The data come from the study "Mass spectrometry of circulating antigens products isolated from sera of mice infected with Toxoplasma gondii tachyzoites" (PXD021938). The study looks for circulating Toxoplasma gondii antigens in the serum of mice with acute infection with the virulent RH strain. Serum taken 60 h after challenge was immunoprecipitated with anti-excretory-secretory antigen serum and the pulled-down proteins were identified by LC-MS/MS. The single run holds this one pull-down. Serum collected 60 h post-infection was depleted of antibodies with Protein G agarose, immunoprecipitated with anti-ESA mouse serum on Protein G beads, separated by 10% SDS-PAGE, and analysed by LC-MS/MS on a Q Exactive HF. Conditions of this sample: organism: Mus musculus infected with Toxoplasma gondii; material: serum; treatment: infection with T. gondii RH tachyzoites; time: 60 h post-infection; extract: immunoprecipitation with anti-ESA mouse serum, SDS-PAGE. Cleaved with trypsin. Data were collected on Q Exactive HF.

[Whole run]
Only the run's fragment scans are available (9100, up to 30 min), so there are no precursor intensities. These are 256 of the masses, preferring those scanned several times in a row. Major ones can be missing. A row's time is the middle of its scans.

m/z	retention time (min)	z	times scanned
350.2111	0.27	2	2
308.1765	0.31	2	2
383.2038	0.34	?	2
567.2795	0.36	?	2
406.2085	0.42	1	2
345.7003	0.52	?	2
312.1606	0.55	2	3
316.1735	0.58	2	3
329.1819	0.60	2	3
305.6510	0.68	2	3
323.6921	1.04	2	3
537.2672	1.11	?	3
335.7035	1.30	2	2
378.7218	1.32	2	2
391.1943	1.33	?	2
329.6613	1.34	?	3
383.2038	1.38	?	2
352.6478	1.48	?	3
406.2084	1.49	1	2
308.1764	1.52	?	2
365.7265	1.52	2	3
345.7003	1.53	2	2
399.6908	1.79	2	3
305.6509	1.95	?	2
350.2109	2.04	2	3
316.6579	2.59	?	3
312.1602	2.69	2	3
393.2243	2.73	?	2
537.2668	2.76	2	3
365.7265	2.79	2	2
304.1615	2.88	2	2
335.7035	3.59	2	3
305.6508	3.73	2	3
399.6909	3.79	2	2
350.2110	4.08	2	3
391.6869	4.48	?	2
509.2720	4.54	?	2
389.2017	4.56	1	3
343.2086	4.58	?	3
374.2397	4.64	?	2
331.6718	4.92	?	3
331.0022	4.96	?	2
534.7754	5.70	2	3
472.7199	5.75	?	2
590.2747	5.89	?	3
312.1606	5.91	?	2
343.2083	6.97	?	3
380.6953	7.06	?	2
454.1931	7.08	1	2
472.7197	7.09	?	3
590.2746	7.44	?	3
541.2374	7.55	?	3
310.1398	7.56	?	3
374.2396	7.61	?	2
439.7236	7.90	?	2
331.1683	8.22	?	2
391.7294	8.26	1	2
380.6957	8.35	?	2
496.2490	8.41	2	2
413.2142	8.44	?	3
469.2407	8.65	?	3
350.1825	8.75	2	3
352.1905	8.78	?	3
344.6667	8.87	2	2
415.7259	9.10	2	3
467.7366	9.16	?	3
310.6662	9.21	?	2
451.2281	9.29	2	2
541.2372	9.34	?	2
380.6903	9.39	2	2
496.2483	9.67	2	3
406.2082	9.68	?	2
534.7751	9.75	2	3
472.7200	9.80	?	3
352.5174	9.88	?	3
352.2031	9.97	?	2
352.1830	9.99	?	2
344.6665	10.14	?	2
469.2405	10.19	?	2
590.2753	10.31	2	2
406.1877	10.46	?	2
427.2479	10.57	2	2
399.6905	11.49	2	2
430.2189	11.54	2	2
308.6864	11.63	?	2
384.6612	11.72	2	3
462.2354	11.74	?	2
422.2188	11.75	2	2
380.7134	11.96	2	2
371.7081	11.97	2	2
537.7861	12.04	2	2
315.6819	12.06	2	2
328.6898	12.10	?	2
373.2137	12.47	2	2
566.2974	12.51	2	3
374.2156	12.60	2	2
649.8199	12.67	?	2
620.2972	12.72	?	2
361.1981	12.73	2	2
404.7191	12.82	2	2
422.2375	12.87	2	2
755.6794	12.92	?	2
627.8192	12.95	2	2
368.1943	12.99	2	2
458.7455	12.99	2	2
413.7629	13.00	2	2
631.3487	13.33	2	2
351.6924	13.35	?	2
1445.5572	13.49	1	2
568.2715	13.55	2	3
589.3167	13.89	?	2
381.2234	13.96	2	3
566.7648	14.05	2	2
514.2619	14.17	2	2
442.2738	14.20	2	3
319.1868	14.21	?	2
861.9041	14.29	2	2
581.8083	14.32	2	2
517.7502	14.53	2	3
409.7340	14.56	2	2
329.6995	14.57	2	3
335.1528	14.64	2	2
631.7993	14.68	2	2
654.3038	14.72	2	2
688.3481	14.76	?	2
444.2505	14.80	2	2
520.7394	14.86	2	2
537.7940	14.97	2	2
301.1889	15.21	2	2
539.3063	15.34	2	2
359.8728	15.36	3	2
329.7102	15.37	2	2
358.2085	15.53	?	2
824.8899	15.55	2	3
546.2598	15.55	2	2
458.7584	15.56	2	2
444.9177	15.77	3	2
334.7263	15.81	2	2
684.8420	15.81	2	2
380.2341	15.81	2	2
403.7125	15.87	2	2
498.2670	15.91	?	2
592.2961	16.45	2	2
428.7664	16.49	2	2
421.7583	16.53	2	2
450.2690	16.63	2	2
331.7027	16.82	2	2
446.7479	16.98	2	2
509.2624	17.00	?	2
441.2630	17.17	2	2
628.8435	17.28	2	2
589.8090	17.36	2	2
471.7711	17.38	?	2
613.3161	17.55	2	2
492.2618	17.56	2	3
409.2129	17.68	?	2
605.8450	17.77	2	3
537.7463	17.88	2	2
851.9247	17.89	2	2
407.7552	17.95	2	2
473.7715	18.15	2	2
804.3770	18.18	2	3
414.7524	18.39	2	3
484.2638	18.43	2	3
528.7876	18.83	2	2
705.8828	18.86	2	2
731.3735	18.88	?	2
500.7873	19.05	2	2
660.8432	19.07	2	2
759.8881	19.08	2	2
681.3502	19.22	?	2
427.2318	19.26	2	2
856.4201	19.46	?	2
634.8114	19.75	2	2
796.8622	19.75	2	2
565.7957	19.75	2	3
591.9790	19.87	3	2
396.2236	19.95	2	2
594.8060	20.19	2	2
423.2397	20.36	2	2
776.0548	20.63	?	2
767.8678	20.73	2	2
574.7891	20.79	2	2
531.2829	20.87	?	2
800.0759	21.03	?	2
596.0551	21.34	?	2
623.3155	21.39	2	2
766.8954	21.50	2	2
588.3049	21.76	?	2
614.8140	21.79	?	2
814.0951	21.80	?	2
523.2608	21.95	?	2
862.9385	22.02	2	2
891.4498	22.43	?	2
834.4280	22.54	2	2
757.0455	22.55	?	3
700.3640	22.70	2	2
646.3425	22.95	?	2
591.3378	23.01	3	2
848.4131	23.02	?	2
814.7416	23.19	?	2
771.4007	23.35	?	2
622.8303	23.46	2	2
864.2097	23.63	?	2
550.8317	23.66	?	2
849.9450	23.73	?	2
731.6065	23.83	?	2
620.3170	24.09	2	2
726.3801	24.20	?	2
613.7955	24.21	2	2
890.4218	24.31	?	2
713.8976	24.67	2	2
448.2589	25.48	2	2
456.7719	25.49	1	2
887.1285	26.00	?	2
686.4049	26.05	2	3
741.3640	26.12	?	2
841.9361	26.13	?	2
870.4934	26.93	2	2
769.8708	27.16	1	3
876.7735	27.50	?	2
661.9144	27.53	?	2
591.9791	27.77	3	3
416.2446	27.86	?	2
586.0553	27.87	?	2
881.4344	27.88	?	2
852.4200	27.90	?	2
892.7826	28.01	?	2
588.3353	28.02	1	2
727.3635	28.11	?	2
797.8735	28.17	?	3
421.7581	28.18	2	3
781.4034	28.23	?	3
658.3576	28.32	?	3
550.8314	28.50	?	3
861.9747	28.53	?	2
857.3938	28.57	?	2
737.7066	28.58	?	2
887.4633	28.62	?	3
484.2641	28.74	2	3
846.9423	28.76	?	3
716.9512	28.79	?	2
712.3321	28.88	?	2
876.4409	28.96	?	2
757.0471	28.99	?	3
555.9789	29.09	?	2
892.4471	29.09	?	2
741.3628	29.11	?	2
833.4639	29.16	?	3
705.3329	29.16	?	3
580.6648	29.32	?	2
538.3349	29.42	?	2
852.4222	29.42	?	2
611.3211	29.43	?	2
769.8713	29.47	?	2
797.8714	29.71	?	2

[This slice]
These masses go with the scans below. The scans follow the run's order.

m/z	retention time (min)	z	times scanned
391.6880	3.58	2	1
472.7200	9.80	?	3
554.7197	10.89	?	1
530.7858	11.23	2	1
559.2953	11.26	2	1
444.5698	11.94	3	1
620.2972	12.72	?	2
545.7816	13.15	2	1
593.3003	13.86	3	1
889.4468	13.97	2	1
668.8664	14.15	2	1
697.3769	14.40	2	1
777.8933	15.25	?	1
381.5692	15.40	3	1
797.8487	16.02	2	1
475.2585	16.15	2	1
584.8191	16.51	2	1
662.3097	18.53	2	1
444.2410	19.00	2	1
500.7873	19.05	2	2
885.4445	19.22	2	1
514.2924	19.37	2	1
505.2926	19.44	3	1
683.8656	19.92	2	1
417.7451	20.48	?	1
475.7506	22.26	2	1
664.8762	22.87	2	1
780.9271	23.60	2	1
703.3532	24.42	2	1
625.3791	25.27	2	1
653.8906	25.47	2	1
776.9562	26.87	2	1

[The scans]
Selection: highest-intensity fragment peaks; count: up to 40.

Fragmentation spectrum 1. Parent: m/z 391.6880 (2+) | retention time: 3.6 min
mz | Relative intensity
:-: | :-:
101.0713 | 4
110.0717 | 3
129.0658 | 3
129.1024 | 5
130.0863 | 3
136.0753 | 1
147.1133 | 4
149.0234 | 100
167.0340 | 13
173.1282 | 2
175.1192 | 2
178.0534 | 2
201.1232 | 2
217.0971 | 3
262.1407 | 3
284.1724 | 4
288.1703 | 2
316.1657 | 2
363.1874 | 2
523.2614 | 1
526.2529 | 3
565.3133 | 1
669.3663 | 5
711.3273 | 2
Call: AGQYTDK (prob. 90%)
Explained peaks: 147.1133 y1, 262.1407 y2, 363.1874 y3, 526.2529 y4, 711.3273 y6, 129.0658 b2, 129.1024 y1-H2O, 130.0863 y1-NH3, 101.0713 a2, 136.0753 immonium Y

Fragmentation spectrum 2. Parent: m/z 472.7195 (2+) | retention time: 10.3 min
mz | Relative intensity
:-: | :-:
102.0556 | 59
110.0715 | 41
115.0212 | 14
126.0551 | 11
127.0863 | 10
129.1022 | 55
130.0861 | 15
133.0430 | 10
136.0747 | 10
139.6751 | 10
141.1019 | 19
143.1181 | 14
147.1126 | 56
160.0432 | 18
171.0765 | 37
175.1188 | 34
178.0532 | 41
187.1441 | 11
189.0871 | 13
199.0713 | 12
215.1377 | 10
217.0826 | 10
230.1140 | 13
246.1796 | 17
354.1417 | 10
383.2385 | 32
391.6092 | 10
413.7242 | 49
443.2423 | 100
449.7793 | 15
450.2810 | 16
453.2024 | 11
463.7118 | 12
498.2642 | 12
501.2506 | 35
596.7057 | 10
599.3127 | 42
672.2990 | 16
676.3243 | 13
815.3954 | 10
Call: ESETDHVK (prob. 99%)
Explained peaks: 147.1126 y1, 246.1796 y2, 383.2385 y3, 498.2642 y4, 599.3127 y5, 815.3954 y7, 217.0826 b2, 129.1022 y1-H2O, 130.0861 y1-NH3, 199.0713 b2-H2O, 102.0556 a1, 189.0871 a2, 463.7118 precursor-H2O++, 354.1417 internal-TDH, 110.0715 immonium H

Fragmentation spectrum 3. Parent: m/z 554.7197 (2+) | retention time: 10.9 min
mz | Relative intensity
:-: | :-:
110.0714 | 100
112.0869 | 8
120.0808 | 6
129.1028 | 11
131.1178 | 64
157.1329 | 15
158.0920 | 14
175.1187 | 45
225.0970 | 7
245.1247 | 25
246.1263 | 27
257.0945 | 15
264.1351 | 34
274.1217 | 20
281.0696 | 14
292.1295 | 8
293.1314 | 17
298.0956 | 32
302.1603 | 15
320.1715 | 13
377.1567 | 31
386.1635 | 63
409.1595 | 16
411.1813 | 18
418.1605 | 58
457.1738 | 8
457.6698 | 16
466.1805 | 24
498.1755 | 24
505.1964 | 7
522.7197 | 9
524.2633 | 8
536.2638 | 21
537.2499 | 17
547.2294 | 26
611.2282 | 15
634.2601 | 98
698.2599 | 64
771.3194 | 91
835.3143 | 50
Call: LC(+57.02)HSEM(+15.99)C(+57.02)R (prob. 99%)
Explained peaks: 175.1187 y1, 611.2282 y4, 698.2599 y5, 835.3143 y6, 418.1605 y6++, 498.1755 y7++, 274.1217 b2, 411.1813 b3, 158.0920 y1-NH3, 547.2294 y4-CH4SO, 634.2601 y5-CH4SO, 771.3194 y6-CH4SO, 386.1635 y6-CH4SO++, 409.1595 y6-H2O++, 466.1805 y7-CH4SO++, 246.1263 a2, 522.7197 precursor-CH4SO++, 110.0714 immonium H, 112.0869 immonium R-NH3

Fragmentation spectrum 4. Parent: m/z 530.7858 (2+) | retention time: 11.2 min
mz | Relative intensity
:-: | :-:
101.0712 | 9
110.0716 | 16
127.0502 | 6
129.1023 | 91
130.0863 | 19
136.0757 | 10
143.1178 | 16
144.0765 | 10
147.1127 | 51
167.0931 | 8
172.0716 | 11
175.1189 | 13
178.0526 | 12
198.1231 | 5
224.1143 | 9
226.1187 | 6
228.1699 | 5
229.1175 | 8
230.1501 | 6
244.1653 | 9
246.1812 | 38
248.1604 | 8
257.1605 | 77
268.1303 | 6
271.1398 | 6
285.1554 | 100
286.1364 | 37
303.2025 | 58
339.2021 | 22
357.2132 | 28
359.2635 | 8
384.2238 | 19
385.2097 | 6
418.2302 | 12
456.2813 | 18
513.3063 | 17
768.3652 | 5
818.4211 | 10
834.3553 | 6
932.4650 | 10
Call: KNAEELQTK (prob. 90%)
Explained peaks: 147.1127 y1, 248.1604 y2, 818.4211 y7, 932.4650 y8, 129.1023 y1-H2O, 130.0863 y1-NH3, 230.1501 y2-H2O, 226.1187 b2-NH3, 101.0712 immonium Q

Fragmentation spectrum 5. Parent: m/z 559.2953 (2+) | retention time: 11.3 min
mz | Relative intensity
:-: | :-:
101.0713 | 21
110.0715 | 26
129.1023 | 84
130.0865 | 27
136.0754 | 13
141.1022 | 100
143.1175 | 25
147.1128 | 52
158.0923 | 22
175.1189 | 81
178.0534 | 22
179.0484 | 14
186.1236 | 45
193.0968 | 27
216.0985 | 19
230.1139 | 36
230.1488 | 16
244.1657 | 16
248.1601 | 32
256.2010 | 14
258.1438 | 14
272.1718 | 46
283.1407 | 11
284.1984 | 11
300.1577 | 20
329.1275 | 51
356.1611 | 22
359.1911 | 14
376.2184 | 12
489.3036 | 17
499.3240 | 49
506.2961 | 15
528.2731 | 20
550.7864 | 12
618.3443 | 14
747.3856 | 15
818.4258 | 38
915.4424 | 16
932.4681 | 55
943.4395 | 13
Against scan 4, the neutral mass is about 57.02 Da heavier. Shared peaks include that scan's y1, y2, y7 and y8.
Call: (+57.02)-KNAEELQTK (prob. 90%)
Explained peaks: 147.1128 y1, 248.1601 y2, 376.2184 y3, 489.3036 y4, 618.3443 y5, 747.3856 y6, 818.4258 y7, 932.4681 y8, 186.1236 b1, 129.1023 y1-H2O, 130.0865 y1-NH3, 230.1488 y2-H2O, 359.1911 y3-NH3, 915.4424 y8-NH3, 283.1407 b2-NH3, 272.1718 a2, 550.7864 precursor-NH3++, 101.0713 immonium Q

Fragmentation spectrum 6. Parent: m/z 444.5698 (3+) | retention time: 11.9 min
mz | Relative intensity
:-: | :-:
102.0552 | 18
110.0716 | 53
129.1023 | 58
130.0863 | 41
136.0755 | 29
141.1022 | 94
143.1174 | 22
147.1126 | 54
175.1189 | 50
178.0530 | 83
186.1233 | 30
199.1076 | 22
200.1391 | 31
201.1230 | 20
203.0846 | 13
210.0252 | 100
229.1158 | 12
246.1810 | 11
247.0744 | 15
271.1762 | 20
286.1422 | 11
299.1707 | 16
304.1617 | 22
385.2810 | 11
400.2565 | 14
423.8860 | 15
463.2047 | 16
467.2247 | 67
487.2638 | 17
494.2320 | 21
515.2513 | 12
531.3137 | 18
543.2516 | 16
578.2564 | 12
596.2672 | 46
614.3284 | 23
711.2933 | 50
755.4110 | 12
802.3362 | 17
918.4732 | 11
Call: (+57.02)-KVEYSHGEVVK (prob. 80%); else K(+57.02)VEYSHGEVVK (prob. 5%)
Explained peaks (first sequence): 147.1126 y1, 246.1810 y2, 531.3137 y5, 755.4110 y7, 918.4732 y8, 186.1233 b1, 494.2320 b8++, 129.1023 y1-H2O, 130.0863 y1-NH3, 515.2513 y9-H2O++, 199.1076 b3-NH3++, 286.1422 internal-GEV, 102.0552 immonium E, 110.0716 immonium H, 136.0755 immonium Y

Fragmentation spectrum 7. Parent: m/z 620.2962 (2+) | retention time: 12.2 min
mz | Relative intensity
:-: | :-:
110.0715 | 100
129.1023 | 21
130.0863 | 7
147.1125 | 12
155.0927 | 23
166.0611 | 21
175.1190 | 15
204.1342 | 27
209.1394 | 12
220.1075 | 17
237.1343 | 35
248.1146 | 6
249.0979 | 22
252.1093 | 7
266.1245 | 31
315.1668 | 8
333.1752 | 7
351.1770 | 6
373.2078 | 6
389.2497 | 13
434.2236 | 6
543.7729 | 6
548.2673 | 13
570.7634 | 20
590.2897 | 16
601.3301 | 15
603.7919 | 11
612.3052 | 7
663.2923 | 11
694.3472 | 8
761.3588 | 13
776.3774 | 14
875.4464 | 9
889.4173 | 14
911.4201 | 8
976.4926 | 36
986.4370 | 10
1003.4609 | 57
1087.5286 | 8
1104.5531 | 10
Call: VHNQC(+57.02)PDITR (prob. 99%)
Explained peaks: 175.1190 y1, 389.2497 y3, 601.3301 y5, 761.3588 y6, 889.4173 y7, 1003.4609 y8, 570.7634 y9++, 237.1343 b2, 351.1770 b3, 986.4370 y8-NH3, 209.1394 a2, 252.1093 internal-HN, 110.0715 immonium H

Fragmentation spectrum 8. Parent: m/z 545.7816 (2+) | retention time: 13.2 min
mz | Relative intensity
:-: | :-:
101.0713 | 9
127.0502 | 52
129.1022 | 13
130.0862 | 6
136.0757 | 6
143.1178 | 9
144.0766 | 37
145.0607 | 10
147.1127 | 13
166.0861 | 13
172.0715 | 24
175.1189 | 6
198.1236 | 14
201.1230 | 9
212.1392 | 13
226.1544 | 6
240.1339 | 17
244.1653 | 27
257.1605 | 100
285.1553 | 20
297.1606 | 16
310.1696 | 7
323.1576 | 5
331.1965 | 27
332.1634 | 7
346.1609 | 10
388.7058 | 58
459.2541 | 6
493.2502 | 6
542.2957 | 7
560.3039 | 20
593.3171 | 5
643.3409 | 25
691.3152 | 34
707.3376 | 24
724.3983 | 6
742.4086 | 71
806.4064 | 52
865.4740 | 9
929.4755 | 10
Call: GNIVM(+15.99)TQSPK (prob. 99%)
Explained peaks: 147.1127 y1, 244.1653 y2, 331.1965 y3, 459.2541 y4, 560.3039 y5, 707.3376 y6, 806.4064 y7, 172.0715 b2, 285.1553 b3, 129.1022 y1-H2O, 130.0862 y1-NH3, 226.1544 y2-H2O, 542.2957 y5-H2O, 643.3409 y6-CH4SO, 742.4086 y7-CH4SO, 144.0766 a2, 257.1605 a3, 101.0713 immonium Q

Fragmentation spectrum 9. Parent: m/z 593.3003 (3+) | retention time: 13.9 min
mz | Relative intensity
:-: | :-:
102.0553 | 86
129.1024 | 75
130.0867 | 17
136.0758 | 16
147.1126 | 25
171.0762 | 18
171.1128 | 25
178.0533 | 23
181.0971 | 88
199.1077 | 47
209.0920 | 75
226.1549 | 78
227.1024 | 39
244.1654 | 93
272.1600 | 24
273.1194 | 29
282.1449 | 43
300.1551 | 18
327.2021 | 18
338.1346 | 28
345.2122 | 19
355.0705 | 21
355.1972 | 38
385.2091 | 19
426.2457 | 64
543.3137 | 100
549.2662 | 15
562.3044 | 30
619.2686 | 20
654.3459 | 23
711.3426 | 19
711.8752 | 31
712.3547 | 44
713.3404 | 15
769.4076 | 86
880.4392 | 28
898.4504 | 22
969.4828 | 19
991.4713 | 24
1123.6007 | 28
Call: EPEPTTPKEPEPTTPK (prob. 99%)
Explained peaks: 147.1126 y1, 244.1654 y2, 345.2122 y3, 543.3137 y5, 272.1600 y5++, 769.4076 y7, 385.2091 y7++, 898.4504 y8, 1123.6007 y10, 562.3044 y10++, 711.8752 y13++, 227.1024 b2, 880.4392 b8, 129.1024 y1-H2O, 130.0867 y1-NH3, 226.1549 y2-H2O, 327.2021 y3-H2O, 654.3459 y6-H2O, 209.0920 b2-H2O, 338.1346 b3-H2O, 991.4713 b9-H2O, 102.0553 a1, 199.1077 a2, 282.1449 internal-PTT-H2O, 300.1551 internal-PTT, 355.1972 internal-PKE

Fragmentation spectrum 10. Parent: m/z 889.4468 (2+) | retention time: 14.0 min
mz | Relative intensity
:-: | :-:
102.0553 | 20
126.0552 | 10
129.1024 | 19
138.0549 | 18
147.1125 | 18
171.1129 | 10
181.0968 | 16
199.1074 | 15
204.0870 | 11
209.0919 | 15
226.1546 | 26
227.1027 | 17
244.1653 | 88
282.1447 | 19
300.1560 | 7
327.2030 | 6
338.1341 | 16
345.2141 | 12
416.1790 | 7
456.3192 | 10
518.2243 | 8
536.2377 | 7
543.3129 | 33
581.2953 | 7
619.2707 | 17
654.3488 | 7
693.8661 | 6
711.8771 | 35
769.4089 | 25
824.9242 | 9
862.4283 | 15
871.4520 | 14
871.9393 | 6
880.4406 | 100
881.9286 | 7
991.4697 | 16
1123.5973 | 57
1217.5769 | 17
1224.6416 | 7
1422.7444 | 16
Same neutral mass as scan 9, at another charge and at about the same time. Recurring here: that scan's b8, y1, y2, y3, y5, y7, y10 and y13++.
Call: EPEPTTPKEPEPTTPK (prob. 99%)
Explained peaks: 147.1125 y1, 244.1653 y2, 345.2141 y3, 543.3129 y5, 769.4089 y7, 1123.5973 y10, 1224.6416 y11, 1422.7444 y13, 711.8771 y13++, 824.9242 y15++, 227.1027 b2, 880.4406 b8, 129.1024 y1-H2O, 226.1546 y2-H2O, 327.2030 y3-H2O, 654.3488 y6-H2O, 209.0919 b2-H2O, 338.1341 b3-H2O, 536.2377 b5-H2O, 862.4283 b8-H2O, 991.4697 b9-H2O, 1217.5769 b11-H2O, 102.0553 a1, 199.1074 a2, 282.1447 internal-PTT-H2O, 300.1560 internal-PTT, 581.2953 internal-PKEPE

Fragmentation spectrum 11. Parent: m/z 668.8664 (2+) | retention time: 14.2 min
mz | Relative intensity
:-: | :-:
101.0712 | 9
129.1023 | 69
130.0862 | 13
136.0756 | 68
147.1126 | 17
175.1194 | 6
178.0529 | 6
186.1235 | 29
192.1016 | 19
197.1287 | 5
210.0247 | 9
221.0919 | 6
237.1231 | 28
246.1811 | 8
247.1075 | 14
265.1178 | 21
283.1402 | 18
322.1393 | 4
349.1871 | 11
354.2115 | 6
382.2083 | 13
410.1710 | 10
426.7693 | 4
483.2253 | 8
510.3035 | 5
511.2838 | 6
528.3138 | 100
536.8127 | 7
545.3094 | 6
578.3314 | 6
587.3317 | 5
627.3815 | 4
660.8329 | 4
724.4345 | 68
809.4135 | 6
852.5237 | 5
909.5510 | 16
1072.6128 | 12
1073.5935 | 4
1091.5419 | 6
Call: YTYGKPVPGQVK (prob. 99%)
Explained peaks: 147.1126 y1, 246.1811 y2, 528.3138 y5, 627.3815 y6, 724.4345 y7, 852.5237 y8, 426.7693 y8++, 909.5510 y9, 1072.6128 y10, 536.8127 y10++, 587.3317 y11++, 265.1178 b2, 809.4135 b7, 1091.5419 b10, 129.1023 y1-H2O, 130.0862 y1-NH3, 511.2838 y5-NH3, 354.2115 y7-NH3++, 578.3314 y11-H2O++, 247.1075 b2-H2O, 410.1710 b3-H2O, 237.1231 a2, 186.1235 internal-GK, 197.1287 internal-PV, 221.0919 internal-YG, 283.1402 internal-PGQ, 322.1393 internal-TYG, 349.1871 internal-YGK, 382.2083 internal-VPGQ, 101.0712 immonium Q, 136.0756 immonium Y

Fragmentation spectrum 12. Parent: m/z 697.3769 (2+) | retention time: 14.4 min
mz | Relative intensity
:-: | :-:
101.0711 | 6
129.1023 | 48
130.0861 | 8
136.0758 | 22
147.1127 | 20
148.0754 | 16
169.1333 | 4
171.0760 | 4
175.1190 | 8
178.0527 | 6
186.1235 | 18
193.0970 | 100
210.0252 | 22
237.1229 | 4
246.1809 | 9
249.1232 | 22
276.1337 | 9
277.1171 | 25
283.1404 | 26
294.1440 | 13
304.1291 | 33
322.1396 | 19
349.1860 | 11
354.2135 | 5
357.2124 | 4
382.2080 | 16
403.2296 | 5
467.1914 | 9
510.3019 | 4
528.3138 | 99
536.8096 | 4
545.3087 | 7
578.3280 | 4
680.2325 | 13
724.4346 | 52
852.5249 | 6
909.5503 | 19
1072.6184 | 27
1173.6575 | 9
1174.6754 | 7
Relative to scan 11, the neutral mass is about 57.02 Da heavier. Shared peaks include scan 11's y1, y2, y5, y7, y8, y9, y10 and y10++. Moved by the same mass: that scan's b2 to 322.1396.
Call: (+57.02)-YTYGKPVPGQVK (prob. 85%)
Explained peaks: 147.1127 y1, 246.1809 y2, 528.3138 y5, 724.4346 y7, 852.5249 y8, 909.5503 y9, 1072.6184 y10, 536.8096 y10++, 1173.6575 y11, 322.1396 b2, 129.1023 y1-H2O, 130.0861 y1-NH3, 357.2124 y3-NH3, 578.3280 y11-H2O++, 304.1291 b2-H2O, 467.1914 b3-H2O, 193.0970 a1, 294.1440 a2, 186.1235 internal-GK, 283.1404 internal-PGQ, 349.1860 internal-YGK, 382.2080 internal-VPGQ, 101.0711 immonium Q, 136.0758 immonium Y

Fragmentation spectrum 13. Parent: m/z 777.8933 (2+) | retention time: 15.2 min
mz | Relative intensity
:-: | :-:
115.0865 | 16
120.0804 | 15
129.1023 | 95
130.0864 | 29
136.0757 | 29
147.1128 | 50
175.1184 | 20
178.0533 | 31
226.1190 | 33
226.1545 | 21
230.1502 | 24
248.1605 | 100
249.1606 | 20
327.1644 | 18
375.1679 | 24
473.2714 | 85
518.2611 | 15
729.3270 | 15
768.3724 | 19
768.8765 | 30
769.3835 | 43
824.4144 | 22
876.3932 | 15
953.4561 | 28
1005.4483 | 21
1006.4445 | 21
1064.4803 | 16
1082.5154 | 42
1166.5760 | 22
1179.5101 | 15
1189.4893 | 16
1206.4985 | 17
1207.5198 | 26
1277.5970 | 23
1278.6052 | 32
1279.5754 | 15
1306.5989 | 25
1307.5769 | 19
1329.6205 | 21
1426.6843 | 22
Call: KPYNVESYTPQTK (prob. 99%)
Explained peaks: 147.1128 y1, 248.1605 y2, 473.2714 y4, 824.4144 y7, 953.4561 y8, 1166.5760 y10, 1329.6205 y11, 1426.6843 y12, 226.1545 b2, 1082.5154 b9, 129.1023 y1-H2O, 130.0864 y1-NH3, 230.1502 y2-H2O, 769.3835 precursor-NH3++, 226.1190 internal-PQ, 327.1644 internal-TPQ, 375.1679 internal-PYN, 136.0757 immonium Y

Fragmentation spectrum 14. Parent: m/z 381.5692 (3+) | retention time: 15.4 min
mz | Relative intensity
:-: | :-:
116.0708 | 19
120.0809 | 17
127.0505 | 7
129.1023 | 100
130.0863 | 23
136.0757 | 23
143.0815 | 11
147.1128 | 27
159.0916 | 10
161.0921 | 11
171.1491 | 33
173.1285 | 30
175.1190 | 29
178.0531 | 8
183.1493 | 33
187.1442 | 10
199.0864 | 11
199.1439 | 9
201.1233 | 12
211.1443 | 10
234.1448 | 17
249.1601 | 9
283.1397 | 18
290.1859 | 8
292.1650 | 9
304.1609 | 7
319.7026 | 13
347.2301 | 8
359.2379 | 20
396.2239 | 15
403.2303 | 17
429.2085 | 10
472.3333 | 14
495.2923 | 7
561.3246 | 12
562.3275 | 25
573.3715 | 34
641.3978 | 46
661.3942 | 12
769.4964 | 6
Call: PIYKPGQIVK (prob. 90%)
Explained peaks: 147.1128 y1, 641.3978 y6, 769.4964 y7, 211.1443 b2, 129.1023 y1-H2O, 130.0863 y1-NH3, 183.1493 a2, 283.1397 internal-PGQ, 396.2239 internal-PGQI, 495.2923 internal-PGQIV, 136.0757 immonium Y

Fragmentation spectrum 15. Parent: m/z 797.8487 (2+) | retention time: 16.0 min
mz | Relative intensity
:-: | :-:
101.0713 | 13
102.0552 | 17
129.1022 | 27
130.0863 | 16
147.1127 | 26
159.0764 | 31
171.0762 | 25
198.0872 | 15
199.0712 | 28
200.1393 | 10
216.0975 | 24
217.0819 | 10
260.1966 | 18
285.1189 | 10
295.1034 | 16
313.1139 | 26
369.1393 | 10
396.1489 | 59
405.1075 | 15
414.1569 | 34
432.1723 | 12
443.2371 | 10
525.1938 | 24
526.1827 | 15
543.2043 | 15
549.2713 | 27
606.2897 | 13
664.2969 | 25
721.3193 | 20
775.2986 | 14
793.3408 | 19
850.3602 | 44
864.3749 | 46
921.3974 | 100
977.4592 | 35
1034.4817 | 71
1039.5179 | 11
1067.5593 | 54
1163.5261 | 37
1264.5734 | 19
Call: ESNTELAE(+57.02)DC(+57.02)EIK (prob. 25%); else ESNTELAEDC(+57.02)E(+57.02)IK (prob. 25%); else ESNTELAED(+57.02)C(+57.02)EIK (prob. 20%)
Explained peaks (first sequence): 147.1127 y1, 260.1966 y2, 549.2713 y4, 664.2969 y5, 850.3602 y6, 921.3974 y7, 1034.4817 y8, 1163.5261 y9, 1264.5734 y10, 217.0819 b2, 432.1723 b4, 129.1022 y1-H2O, 130.0863 y1-NH3, 199.0712 b2-H2O, 313.1139 b3-H2O, 543.2043 b5-H2O, 102.0552 a1, 198.0872 internal-NT-H2O, 216.0975 internal-NT, 405.1075 internal-DC(+57.02)E

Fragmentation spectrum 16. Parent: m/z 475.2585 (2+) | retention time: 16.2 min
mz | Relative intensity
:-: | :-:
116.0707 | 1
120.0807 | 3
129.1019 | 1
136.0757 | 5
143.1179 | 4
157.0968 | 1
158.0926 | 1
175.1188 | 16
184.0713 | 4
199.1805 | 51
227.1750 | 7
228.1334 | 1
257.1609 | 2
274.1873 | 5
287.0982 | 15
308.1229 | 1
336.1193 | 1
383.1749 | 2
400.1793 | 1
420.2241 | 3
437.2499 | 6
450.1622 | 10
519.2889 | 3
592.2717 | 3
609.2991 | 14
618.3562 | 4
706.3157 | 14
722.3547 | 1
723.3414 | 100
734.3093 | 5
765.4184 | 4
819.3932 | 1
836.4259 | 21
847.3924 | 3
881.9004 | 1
Call: LIND(+57.02)YVR (prob. 90%)
Explained peaks: 175.1188 y1, 274.1873 y2, 437.2499 y3, 609.2991 y4, 723.3414 y5, 836.4259 y6, 227.1750 b2, 158.0926 y1-NH3, 257.1609 y2-NH3, 420.2241 y3-NH3, 592.2717 y4-NH3, 706.3157 y5-NH3, 819.3932 y6-NH3, 199.1805 a2, 228.1334 internal-IN, 287.0982 internal-ND(+57.02), 308.1229 internal-D(+57.02)Y-CO, 336.1193 internal-D(+57.02)Y, 400.1793 internal-IND(+57.02), 450.1622 internal-ND(+57.02)Y, 136.0757 immonium Y

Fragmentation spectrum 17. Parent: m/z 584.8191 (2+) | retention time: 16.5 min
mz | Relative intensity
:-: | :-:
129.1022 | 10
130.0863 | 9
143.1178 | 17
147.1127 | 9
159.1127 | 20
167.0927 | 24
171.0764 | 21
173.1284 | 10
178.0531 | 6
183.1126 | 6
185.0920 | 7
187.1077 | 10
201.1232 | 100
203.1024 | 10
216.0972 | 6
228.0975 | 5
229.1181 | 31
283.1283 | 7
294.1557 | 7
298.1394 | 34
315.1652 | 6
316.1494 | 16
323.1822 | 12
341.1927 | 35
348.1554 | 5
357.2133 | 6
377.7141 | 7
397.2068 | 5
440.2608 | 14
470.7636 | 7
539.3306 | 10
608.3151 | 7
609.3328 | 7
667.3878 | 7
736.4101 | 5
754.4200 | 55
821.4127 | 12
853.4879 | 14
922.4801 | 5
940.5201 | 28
Call: DLSVSQVVH(+57.02)K (prob. 90%)
Explained peaks: 147.1127 y1, 341.1927 y2, 440.2608 y3, 539.3306 y4, 667.3878 y5, 754.4200 y6, 377.7141 y6++, 853.4879 y7, 940.5201 y8, 470.7636 y8++, 229.1181 b2, 316.1494 b3, 129.1022 y1-H2O, 130.0863 y1-NH3, 323.1822 y2-H2O, 736.4101 y6-H2O, 298.1394 b3-H2O, 397.2068 b4-H2O, 201.1232 a2, 159.1127 internal-SV-CO, 187.1077 internal-SV, 216.0972 internal-SQ, 294.1557 internal-VH(+57.02), 315.1652 internal-VSQ

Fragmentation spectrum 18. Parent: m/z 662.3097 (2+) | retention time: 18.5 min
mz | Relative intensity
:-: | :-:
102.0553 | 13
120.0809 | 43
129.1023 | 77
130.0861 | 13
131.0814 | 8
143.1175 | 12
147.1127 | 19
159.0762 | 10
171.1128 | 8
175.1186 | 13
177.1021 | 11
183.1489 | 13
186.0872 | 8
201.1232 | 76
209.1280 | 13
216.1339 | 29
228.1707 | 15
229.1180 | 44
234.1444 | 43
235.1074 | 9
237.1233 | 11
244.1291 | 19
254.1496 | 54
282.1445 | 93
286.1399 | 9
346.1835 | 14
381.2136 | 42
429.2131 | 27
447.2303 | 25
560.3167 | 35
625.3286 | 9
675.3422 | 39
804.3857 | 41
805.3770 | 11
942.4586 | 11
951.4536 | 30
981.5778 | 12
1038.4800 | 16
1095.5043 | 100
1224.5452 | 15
Call: VEGSFEDLTGNR (prob. 99%)
Explained peaks: 175.1186 y1, 346.1835 y3, 447.2303 y4, 560.3167 y5, 675.3422 y6, 804.3857 y7, 951.4536 y8, 1038.4800 y9, 1095.5043 y10, 1224.5452 y11, 229.1180 b2, 286.1399 b3, 201.1232 a2, 131.0814 internal-TG-CO, 159.0762 internal-TG, 235.1074 internal-SF, 102.0553 immonium E, 120.0809 immonium F

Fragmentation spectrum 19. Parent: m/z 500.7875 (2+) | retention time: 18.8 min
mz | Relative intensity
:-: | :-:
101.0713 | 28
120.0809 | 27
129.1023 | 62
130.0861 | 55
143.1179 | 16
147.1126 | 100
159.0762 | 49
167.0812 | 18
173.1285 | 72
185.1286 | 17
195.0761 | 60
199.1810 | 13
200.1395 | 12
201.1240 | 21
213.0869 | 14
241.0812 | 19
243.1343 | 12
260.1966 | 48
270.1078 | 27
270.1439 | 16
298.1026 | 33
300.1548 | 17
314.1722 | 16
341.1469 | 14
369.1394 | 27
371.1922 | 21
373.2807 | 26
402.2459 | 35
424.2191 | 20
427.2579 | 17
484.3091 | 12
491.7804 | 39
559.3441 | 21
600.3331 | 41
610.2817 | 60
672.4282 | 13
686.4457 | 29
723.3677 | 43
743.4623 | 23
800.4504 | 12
Call: QEALE(+57.02)LIK (prob. 70%)
Explained peaks: 147.1126 y1, 260.1966 y2, 373.2807 y3, 559.3441 y4, 672.4282 y5, 743.4623 y6, 129.1023 y1-H2O, 130.0861 y1-NH3, 241.0812 b2-NH3, 424.2191 b4-H2O, 610.2817 b5-H2O, 723.3677 b6-H2O, 101.0713 a1, 491.7804 precursor-H2O++, 185.1286 internal-AL, 300.1548 internal-LE(+57.02), 314.1722 internal-EAL, 371.1922 internal-ALE(+57.02)

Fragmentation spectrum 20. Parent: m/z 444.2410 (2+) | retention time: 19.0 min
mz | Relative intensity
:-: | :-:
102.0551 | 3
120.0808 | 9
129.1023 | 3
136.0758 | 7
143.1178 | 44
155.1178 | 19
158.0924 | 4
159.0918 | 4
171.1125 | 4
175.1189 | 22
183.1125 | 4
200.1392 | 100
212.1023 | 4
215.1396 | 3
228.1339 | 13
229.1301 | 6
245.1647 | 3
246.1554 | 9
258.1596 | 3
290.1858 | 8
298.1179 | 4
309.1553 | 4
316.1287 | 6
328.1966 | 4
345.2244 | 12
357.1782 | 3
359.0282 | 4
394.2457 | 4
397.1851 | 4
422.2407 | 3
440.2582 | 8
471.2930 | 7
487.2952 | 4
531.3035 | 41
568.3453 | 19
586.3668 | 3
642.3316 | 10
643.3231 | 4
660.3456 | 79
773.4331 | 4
Call: (+57.02)-GLEWVAR (prob. 85%)
Explained peaks: 175.1189 y1, 246.1554 y2, 345.2244 y3, 531.3035 y4, 660.3456 y5, 773.4331 y6, 228.1339 b2, 357.1782 b3, 158.0924 y1-NH3, 229.1301 y2-NH3, 328.1966 y3-NH3, 643.3231 y5-NH3, 200.1392 a2, 143.1178 internal-VA-CO, 171.1125 internal-VA, 298.1179 internal-EW-H2O, 316.1287 internal-EW, 102.0551 immonium E, 159.0918 immonium W

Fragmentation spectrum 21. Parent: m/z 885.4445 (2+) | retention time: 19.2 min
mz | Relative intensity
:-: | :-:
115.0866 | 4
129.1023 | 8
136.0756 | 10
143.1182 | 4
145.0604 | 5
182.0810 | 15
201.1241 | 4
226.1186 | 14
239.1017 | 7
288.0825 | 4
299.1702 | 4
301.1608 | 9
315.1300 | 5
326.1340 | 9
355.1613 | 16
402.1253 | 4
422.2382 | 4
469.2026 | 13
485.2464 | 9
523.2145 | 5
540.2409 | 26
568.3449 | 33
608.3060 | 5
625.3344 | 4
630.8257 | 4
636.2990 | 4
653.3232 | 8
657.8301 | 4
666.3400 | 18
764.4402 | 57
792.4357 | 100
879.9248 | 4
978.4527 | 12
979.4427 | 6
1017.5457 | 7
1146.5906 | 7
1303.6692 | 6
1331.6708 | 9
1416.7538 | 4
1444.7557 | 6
Call: SGRPSPPIPQENAISGY (prob. 99%)
Explained peaks: 182.0810 y1, 239.1017 y2, 326.1340 y3, 978.4527 y9, 145.0604 b2, 301.1608 b3, 485.2464 b5, 792.4357 b8, 1017.5457 b10, 1146.5906 b11, 630.8257 b12++, 1331.6708 b13, 666.3400 b13++, 1444.7557 b14, 657.8301 b13-NH3++, 764.4402 a8, 1303.6692 a13, 1416.7538 a14, 201.1241 internal-IS, 226.1186 internal-PQ, 299.1702 internal-NAI, 315.1300 internal-ENA, 355.1613 internal-PQE, 469.2026 internal-PQEN, 540.2409 internal-PQENA, 653.3232 internal-PQENAI, 136.0756 immonium Y

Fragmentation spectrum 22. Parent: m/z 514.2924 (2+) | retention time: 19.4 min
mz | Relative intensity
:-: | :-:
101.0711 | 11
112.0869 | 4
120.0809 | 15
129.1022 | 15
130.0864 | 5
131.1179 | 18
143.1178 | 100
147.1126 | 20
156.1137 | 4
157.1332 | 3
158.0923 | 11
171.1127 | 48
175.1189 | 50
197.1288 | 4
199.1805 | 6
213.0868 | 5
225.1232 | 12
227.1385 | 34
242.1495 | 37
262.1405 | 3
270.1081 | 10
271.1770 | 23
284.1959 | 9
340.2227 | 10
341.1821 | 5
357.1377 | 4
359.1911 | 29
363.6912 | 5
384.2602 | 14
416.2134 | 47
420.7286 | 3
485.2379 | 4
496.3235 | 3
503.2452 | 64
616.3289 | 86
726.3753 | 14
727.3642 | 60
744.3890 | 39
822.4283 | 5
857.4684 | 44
Call: GLLQLSGPDK (prob. 99%)
Explained peaks: 147.1126 y1, 262.1405 y2, 359.1911 y3, 416.2134 y4, 503.2452 y5, 616.3289 y6, 744.3890 y7, 857.4684 y8, 171.1127 b2, 284.1959 b3, 129.1022 y1-H2O, 130.0864 y1-NH3, 341.1821 y3-H2O, 485.2379 y5-H2O, 726.3753 y7-H2O, 727.3642 y7-NH3, 363.6912 y7-H2O++, 420.7286 y8-NH3++, 143.1178 a2, 213.0868 internal-PD, 242.1495 internal-LQ, 270.1081 internal-GPD, 357.1377 internal-SGPD, 101.0711 immonium Q

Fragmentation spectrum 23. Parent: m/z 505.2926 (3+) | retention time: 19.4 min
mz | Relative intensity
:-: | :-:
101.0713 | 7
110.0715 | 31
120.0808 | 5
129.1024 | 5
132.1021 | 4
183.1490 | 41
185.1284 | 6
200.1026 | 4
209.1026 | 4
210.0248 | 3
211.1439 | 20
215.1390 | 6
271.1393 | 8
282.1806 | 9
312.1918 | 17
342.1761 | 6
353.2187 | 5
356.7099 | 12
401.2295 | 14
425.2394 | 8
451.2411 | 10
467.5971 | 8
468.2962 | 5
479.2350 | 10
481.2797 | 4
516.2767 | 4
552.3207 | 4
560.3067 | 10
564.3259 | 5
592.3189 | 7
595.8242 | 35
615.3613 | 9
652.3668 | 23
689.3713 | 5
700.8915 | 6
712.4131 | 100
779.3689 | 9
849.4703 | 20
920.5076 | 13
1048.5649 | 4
Call: LPLAAQAHPFRPPV (prob. 99%)
Explained peaks: 215.1390 y2, 312.1918 y3, 468.2962 y4, 615.3613 y5, 712.4131 y6, 356.7099 y6++, 849.4703 y7, 425.2394 y7++, 920.5076 y8, 1048.5649 y9, 560.3067 y10++, 595.8242 y11++, 652.3668 y12++, 700.8915 y13++, 467.5971 y13+++, 211.1439 b2, 516.2767 y9-NH3++, 183.1490 a2, 185.1284 internal-LA, 200.1026 internal-AQ, 209.1026 internal-AH, 271.1393 internal-AAQ, 282.1806 internal-PLA, 342.1761 internal-AAQA, 353.2187 internal-PLAA, 401.2295 internal-PFR, 481.2797 internal-PLAAQ, 101.0713 immonium Q, 110.0715 immonium H, 120.0808 immonium F

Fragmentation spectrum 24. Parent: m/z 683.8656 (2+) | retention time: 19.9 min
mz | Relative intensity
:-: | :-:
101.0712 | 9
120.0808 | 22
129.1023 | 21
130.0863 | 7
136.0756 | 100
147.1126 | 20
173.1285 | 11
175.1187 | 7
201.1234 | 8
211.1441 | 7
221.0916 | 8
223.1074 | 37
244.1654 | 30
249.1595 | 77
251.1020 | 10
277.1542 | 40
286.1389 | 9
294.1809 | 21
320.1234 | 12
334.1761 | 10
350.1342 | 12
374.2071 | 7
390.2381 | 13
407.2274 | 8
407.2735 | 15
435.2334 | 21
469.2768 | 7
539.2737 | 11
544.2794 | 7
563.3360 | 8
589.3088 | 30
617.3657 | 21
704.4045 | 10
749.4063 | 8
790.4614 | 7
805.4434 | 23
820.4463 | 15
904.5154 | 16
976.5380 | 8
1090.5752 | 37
Call: LYGEVTSPLYPK (prob. 99%)
Explained peaks: 147.1126 y1, 244.1654 y2, 407.2274 y3, 617.3657 y5, 805.4434 y7, 904.5154 y8, 1090.5752 y10, 277.1542 b2, 334.1761 b3, 129.1023 y1-H2O, 130.0863 y1-NH3, 544.2794 b5-H2O, 249.1595 a2, 173.1285 internal-VT-CO, 201.1234 internal-VT, 211.1441 internal-PL, 221.0916 internal-YG, 286.1389 internal-GEV, 350.1342 internal-YGE, 374.2071 internal-PLY, 136.0756 immonium Y

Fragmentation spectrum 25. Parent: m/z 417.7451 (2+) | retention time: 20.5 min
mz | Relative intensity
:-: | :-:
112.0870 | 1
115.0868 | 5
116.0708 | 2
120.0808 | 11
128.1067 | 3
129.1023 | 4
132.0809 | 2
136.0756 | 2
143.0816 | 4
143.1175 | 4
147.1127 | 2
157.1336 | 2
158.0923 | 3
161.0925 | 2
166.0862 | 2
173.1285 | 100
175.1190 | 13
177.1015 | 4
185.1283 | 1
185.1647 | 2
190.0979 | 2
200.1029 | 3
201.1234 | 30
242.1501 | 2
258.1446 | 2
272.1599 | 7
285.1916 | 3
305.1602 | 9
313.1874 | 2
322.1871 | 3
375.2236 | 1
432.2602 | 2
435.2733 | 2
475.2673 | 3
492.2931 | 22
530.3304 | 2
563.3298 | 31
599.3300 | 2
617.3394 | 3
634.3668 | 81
Call: SLAAGLFR (prob. 99%)
Explained peaks: 175.1190 y1, 322.1871 y2, 435.2733 y3, 492.2931 y4, 563.3298 y5, 634.3668 y6, 201.1234 b2, 272.1599 b3, 158.0923 y1-NH3, 305.1602 y2-NH3, 475.2673 y4-NH3, 617.3394 y6-NH3, 173.1285 a2, 115.0868 internal-AA-CO, 143.0816 internal-AA, 157.1336 internal-LA-CO, 185.1283 internal-LA, 200.1029 internal-AAG, 242.1501 internal-AGL, 313.1874 internal-LAAG, 112.0870 immonium R-NH3, 120.0808 immonium F

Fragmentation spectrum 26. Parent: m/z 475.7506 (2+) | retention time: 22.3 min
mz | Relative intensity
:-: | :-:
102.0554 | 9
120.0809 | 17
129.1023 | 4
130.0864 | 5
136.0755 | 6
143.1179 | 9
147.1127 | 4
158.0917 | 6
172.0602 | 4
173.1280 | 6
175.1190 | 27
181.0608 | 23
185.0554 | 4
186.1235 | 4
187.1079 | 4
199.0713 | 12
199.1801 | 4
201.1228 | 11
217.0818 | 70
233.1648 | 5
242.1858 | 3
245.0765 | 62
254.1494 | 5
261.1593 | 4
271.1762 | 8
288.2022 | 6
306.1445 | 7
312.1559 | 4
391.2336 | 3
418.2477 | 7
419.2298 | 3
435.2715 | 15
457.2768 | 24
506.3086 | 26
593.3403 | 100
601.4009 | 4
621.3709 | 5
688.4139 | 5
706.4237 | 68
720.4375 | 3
Call: DELSAFIR (prob. 99%)
Explained peaks: 175.1190 y1, 288.2022 y2, 435.2715 y3, 506.3086 y4, 593.3403 y5, 706.4237 y6, 245.0765 b2, 158.0917 y1-NH3, 271.1762 y2-NH3, 418.2477 y3-NH3, 688.4139 y6-H2O, 217.0818 a2, 173.1280 internal-LS-CO, 201.1228 internal-LS, 233.1648 internal-FI-CO, 261.1593 internal-FI, 306.1445 internal-SAF, 419.2298 internal-LSAF, 102.0554 immonium E, 120.0809 immonium F

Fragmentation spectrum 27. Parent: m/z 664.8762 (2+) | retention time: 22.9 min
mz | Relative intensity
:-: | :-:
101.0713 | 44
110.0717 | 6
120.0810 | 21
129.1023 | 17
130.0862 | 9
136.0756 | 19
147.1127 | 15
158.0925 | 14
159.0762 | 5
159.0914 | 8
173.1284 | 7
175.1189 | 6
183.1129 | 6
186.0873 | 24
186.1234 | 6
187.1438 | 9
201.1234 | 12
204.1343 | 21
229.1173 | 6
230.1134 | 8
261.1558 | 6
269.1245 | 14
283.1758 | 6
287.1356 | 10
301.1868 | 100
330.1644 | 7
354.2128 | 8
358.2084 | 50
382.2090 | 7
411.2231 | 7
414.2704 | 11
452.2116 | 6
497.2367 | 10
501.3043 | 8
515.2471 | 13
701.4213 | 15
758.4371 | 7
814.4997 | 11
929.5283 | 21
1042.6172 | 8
Call: (+57.02)-AGTLDLSLSLPGK (prob. 70%)
Explained peaks: 147.1127 y1, 204.1343 y2, 301.1868 y3, 414.2704 y4, 501.3043 y5, 701.4213 y7, 814.4997 y8, 929.5283 y9, 1042.6172 y10, 186.0873 b2, 287.1356 b3, 515.2471 b5, 129.1023 y1-H2O, 130.0862 y1-NH3, 186.1234 y2-H2O, 283.1758 y3-H2O, 269.1245 b3-H2O, 382.2090 b4-H2O, 497.2367 b5-H2O, 101.0713 a1, 158.0925 a2, 159.0762 internal-GT, 173.1284 internal-LS-CO, 183.1129 internal-LS-H2O, 201.1234 internal-LS, 229.1173 internal-LD, 330.1644 internal-TLD

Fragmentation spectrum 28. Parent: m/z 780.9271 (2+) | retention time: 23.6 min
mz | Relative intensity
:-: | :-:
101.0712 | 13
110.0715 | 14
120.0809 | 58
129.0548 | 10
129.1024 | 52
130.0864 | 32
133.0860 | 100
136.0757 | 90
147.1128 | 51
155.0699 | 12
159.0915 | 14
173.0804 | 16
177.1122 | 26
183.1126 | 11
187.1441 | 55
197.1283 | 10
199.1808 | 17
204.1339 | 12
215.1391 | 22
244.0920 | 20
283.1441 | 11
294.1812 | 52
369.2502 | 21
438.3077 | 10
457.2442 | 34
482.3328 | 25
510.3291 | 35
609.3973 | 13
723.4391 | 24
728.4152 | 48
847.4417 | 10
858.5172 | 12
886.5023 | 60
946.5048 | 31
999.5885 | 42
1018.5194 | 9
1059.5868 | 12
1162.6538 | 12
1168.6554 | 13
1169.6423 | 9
Call: GTLMVLVNYIYFK (prob. 99%)
Explained peaks: 147.1128 y1, 294.1812 y2, 457.2442 y3, 847.4417 y6, 946.5048 y7, 1059.5868 y8, 129.1024 y1-H2O, 130.0864 y1-NH3, 120.0809 immonium F, 136.0757 immonium Y

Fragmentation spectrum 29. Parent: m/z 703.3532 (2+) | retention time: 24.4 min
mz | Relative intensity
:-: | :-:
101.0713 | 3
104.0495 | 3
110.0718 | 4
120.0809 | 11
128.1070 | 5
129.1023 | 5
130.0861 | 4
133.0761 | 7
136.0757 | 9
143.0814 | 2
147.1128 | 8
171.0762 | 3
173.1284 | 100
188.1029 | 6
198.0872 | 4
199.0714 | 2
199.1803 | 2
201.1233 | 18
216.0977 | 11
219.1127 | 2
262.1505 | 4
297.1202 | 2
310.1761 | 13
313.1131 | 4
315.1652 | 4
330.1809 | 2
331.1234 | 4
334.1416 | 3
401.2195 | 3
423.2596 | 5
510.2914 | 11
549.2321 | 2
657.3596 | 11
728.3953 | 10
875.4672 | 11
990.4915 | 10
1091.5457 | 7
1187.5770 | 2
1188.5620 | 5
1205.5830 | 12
Call: SINTDFAFSLYK (prob. 99%)
Explained peaks: 147.1128 y1, 310.1761 y2, 423.2596 y3, 510.2914 y4, 657.3596 y5, 728.3953 y6, 875.4672 y7, 990.4915 y8, 1091.5457 y9, 1205.5830 y10, 201.1233 b2, 315.1652 b3, 129.1023 y1-H2O, 130.0861 y1-NH3, 1187.5770 y10-H2O, 1188.5620 y10-NH3, 173.1284 a2, 188.1029 internal-NT-CO, 198.0872 internal-NT-H2O, 216.0977 internal-NT, 219.1127 internal-FA, 313.1131 internal-NTD-H2O, 331.1234 internal-NTD, 334.1416 internal-DFA, 120.0809 immonium F, 136.0757 immonium Y

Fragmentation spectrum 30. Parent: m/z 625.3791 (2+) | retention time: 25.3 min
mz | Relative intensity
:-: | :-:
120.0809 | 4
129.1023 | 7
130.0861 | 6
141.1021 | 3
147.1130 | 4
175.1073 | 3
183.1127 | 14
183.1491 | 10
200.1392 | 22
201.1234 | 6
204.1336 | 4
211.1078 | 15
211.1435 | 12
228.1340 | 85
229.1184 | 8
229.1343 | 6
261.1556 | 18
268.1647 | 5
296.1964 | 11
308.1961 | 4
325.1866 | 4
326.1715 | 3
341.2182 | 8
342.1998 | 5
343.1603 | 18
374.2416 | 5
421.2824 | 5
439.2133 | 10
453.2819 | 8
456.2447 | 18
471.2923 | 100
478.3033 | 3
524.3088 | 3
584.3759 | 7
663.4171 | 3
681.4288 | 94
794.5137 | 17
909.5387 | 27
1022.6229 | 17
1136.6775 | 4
Call: INIDIPLPLGGK (prob. 99%)
Explained peaks: 147.1130 y1, 204.1336 y2, 261.1556 y3, 374.2416 y4, 471.2923 y5, 584.3759 y6, 681.4288 y7, 794.5137 y8, 909.5387 y9, 1022.6229 y10, 228.1340 b2, 341.2182 b3, 456.2447 b4, 129.1023 y1-H2O, 130.0861 y1-NH3, 211.1078 b2-NH3, 200.1392 a2, 183.1491 internal-IP-CO, 201.1234 internal-ID-CO, 211.1435 internal-IP, 229.1184 internal-ID, 268.1647 internal-PLG, 308.1961 internal-PLP, 325.1866 internal-PLGG, 326.1715 internal-DIP, 342.1998 internal-IDI, 343.1603 internal-NID, 421.2824 internal-IPLP, 478.3033 internal-PLPLG

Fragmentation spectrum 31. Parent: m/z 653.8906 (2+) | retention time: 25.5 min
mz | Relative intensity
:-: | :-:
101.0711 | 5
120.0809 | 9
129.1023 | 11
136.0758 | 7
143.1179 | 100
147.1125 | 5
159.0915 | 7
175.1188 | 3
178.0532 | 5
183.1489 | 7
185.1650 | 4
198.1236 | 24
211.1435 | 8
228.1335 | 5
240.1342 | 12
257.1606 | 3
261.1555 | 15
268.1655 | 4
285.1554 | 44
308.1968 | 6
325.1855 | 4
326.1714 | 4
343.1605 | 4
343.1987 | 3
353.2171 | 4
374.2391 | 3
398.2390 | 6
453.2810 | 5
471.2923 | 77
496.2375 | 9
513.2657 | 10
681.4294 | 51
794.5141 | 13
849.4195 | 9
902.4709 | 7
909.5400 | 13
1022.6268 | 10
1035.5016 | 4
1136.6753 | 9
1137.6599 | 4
Compared with scan 30, the neutral mass is about 57.02 Da heavier. Shared peaks include scan 30's y1, y3, y4, y5, y7, y8, y9 and y10. Moved by the same mass: that scan's b2 to 285.1554, b3 to 398.2390, b4 to 513.2657.
Call: (+57.02)-INIDIPLPLGGK (prob. 85%)
Explained peaks: 147.1125 y1, 261.1555 y3, 374.2391 y4, 471.2923 y5, 681.4294 y7, 794.5141 y8, 909.5400 y9, 1022.6268 y10, 1136.6753 y11, 285.1554 b2, 398.2390 b3, 513.2657 b4, 129.1023 y1-H2O, 496.2375 b4-NH3, 143.1179 a1, 257.1606 a2, 183.1489 internal-IP-CO, 211.1435 internal-IP, 228.1335 internal-NI, 268.1655 internal-PLG, 308.1968 internal-PLP, 325.1855 internal-PLGG, 326.1714 internal-DIP, 343.1605 internal-NID

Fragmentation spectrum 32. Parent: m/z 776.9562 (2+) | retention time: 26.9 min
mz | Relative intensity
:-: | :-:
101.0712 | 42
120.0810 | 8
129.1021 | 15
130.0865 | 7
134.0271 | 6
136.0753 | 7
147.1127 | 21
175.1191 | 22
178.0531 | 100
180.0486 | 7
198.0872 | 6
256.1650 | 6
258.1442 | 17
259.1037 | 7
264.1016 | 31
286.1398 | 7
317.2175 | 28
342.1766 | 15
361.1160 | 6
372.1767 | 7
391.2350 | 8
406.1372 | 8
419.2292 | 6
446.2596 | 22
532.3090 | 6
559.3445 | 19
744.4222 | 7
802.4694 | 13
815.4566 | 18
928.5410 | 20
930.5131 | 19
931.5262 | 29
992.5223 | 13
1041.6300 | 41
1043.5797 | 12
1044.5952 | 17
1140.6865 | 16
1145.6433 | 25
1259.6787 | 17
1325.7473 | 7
Call: INNAVLLAVELLDR (prob. 99%)
Explained peaks: 175.1191 y1, 744.4222 y6, 815.4566 y7, 928.5410 y8, 1041.6300 y9, 1140.6865 y10, 342.1766 b3

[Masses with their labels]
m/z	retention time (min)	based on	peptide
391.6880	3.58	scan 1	AGQYTDK
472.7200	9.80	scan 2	ESETDHVK
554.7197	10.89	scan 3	LC(+57.02)HSEM(+15.99)C(+57.02)R
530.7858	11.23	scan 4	KNAEELQTK
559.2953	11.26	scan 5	(+57.02)-KNAEELQTK
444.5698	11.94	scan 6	(+57.02)-KVEYSHGEVVK (site uncertain)
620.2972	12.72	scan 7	VHNQC(+57.02)PDITR
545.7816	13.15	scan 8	GNIVM(+15.99)TQSPK
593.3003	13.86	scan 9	EPEPTTPKEPEPTTPK
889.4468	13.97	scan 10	EPEPTTPKEPEPTTPK
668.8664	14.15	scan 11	YTYGKPVPGQVK
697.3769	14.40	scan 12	(+57.02)-YTYGKPVPGQVK
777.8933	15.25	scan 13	KPYNVESYTPQTK
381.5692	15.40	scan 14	PIYKPGQIVK
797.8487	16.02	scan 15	ESNTELAE(+57.02)DC(+57.02)EIK (only a guess)
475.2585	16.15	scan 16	LIND(+57.02)YVR
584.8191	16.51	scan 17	DLSVSQVVH(+57.02)K
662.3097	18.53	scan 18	VEGSFEDLTGNR
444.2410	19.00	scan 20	(+57.02)-GLEWVAR
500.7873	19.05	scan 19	QEALE(+57.02)LIK (uncertain)
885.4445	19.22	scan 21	SGRPSPPIPQENAISGY
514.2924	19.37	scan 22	GLLQLSGPDK
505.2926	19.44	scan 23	LPLAAQAHPFRPPV
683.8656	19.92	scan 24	LYGEVTSPLYPK
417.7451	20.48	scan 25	SLAAGLFR
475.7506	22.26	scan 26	DELSAFIR
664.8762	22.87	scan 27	(+57.02)-AGTLDLSLSLPGK (uncertain)
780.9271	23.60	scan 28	GTLMVLVNYIYFK
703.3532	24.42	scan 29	SINTDFAFSLYK
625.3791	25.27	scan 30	INIDIPLPLGGK
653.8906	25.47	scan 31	(+57.02)-INIDIPLPLGGK
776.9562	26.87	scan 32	INNAVLLAVELLDR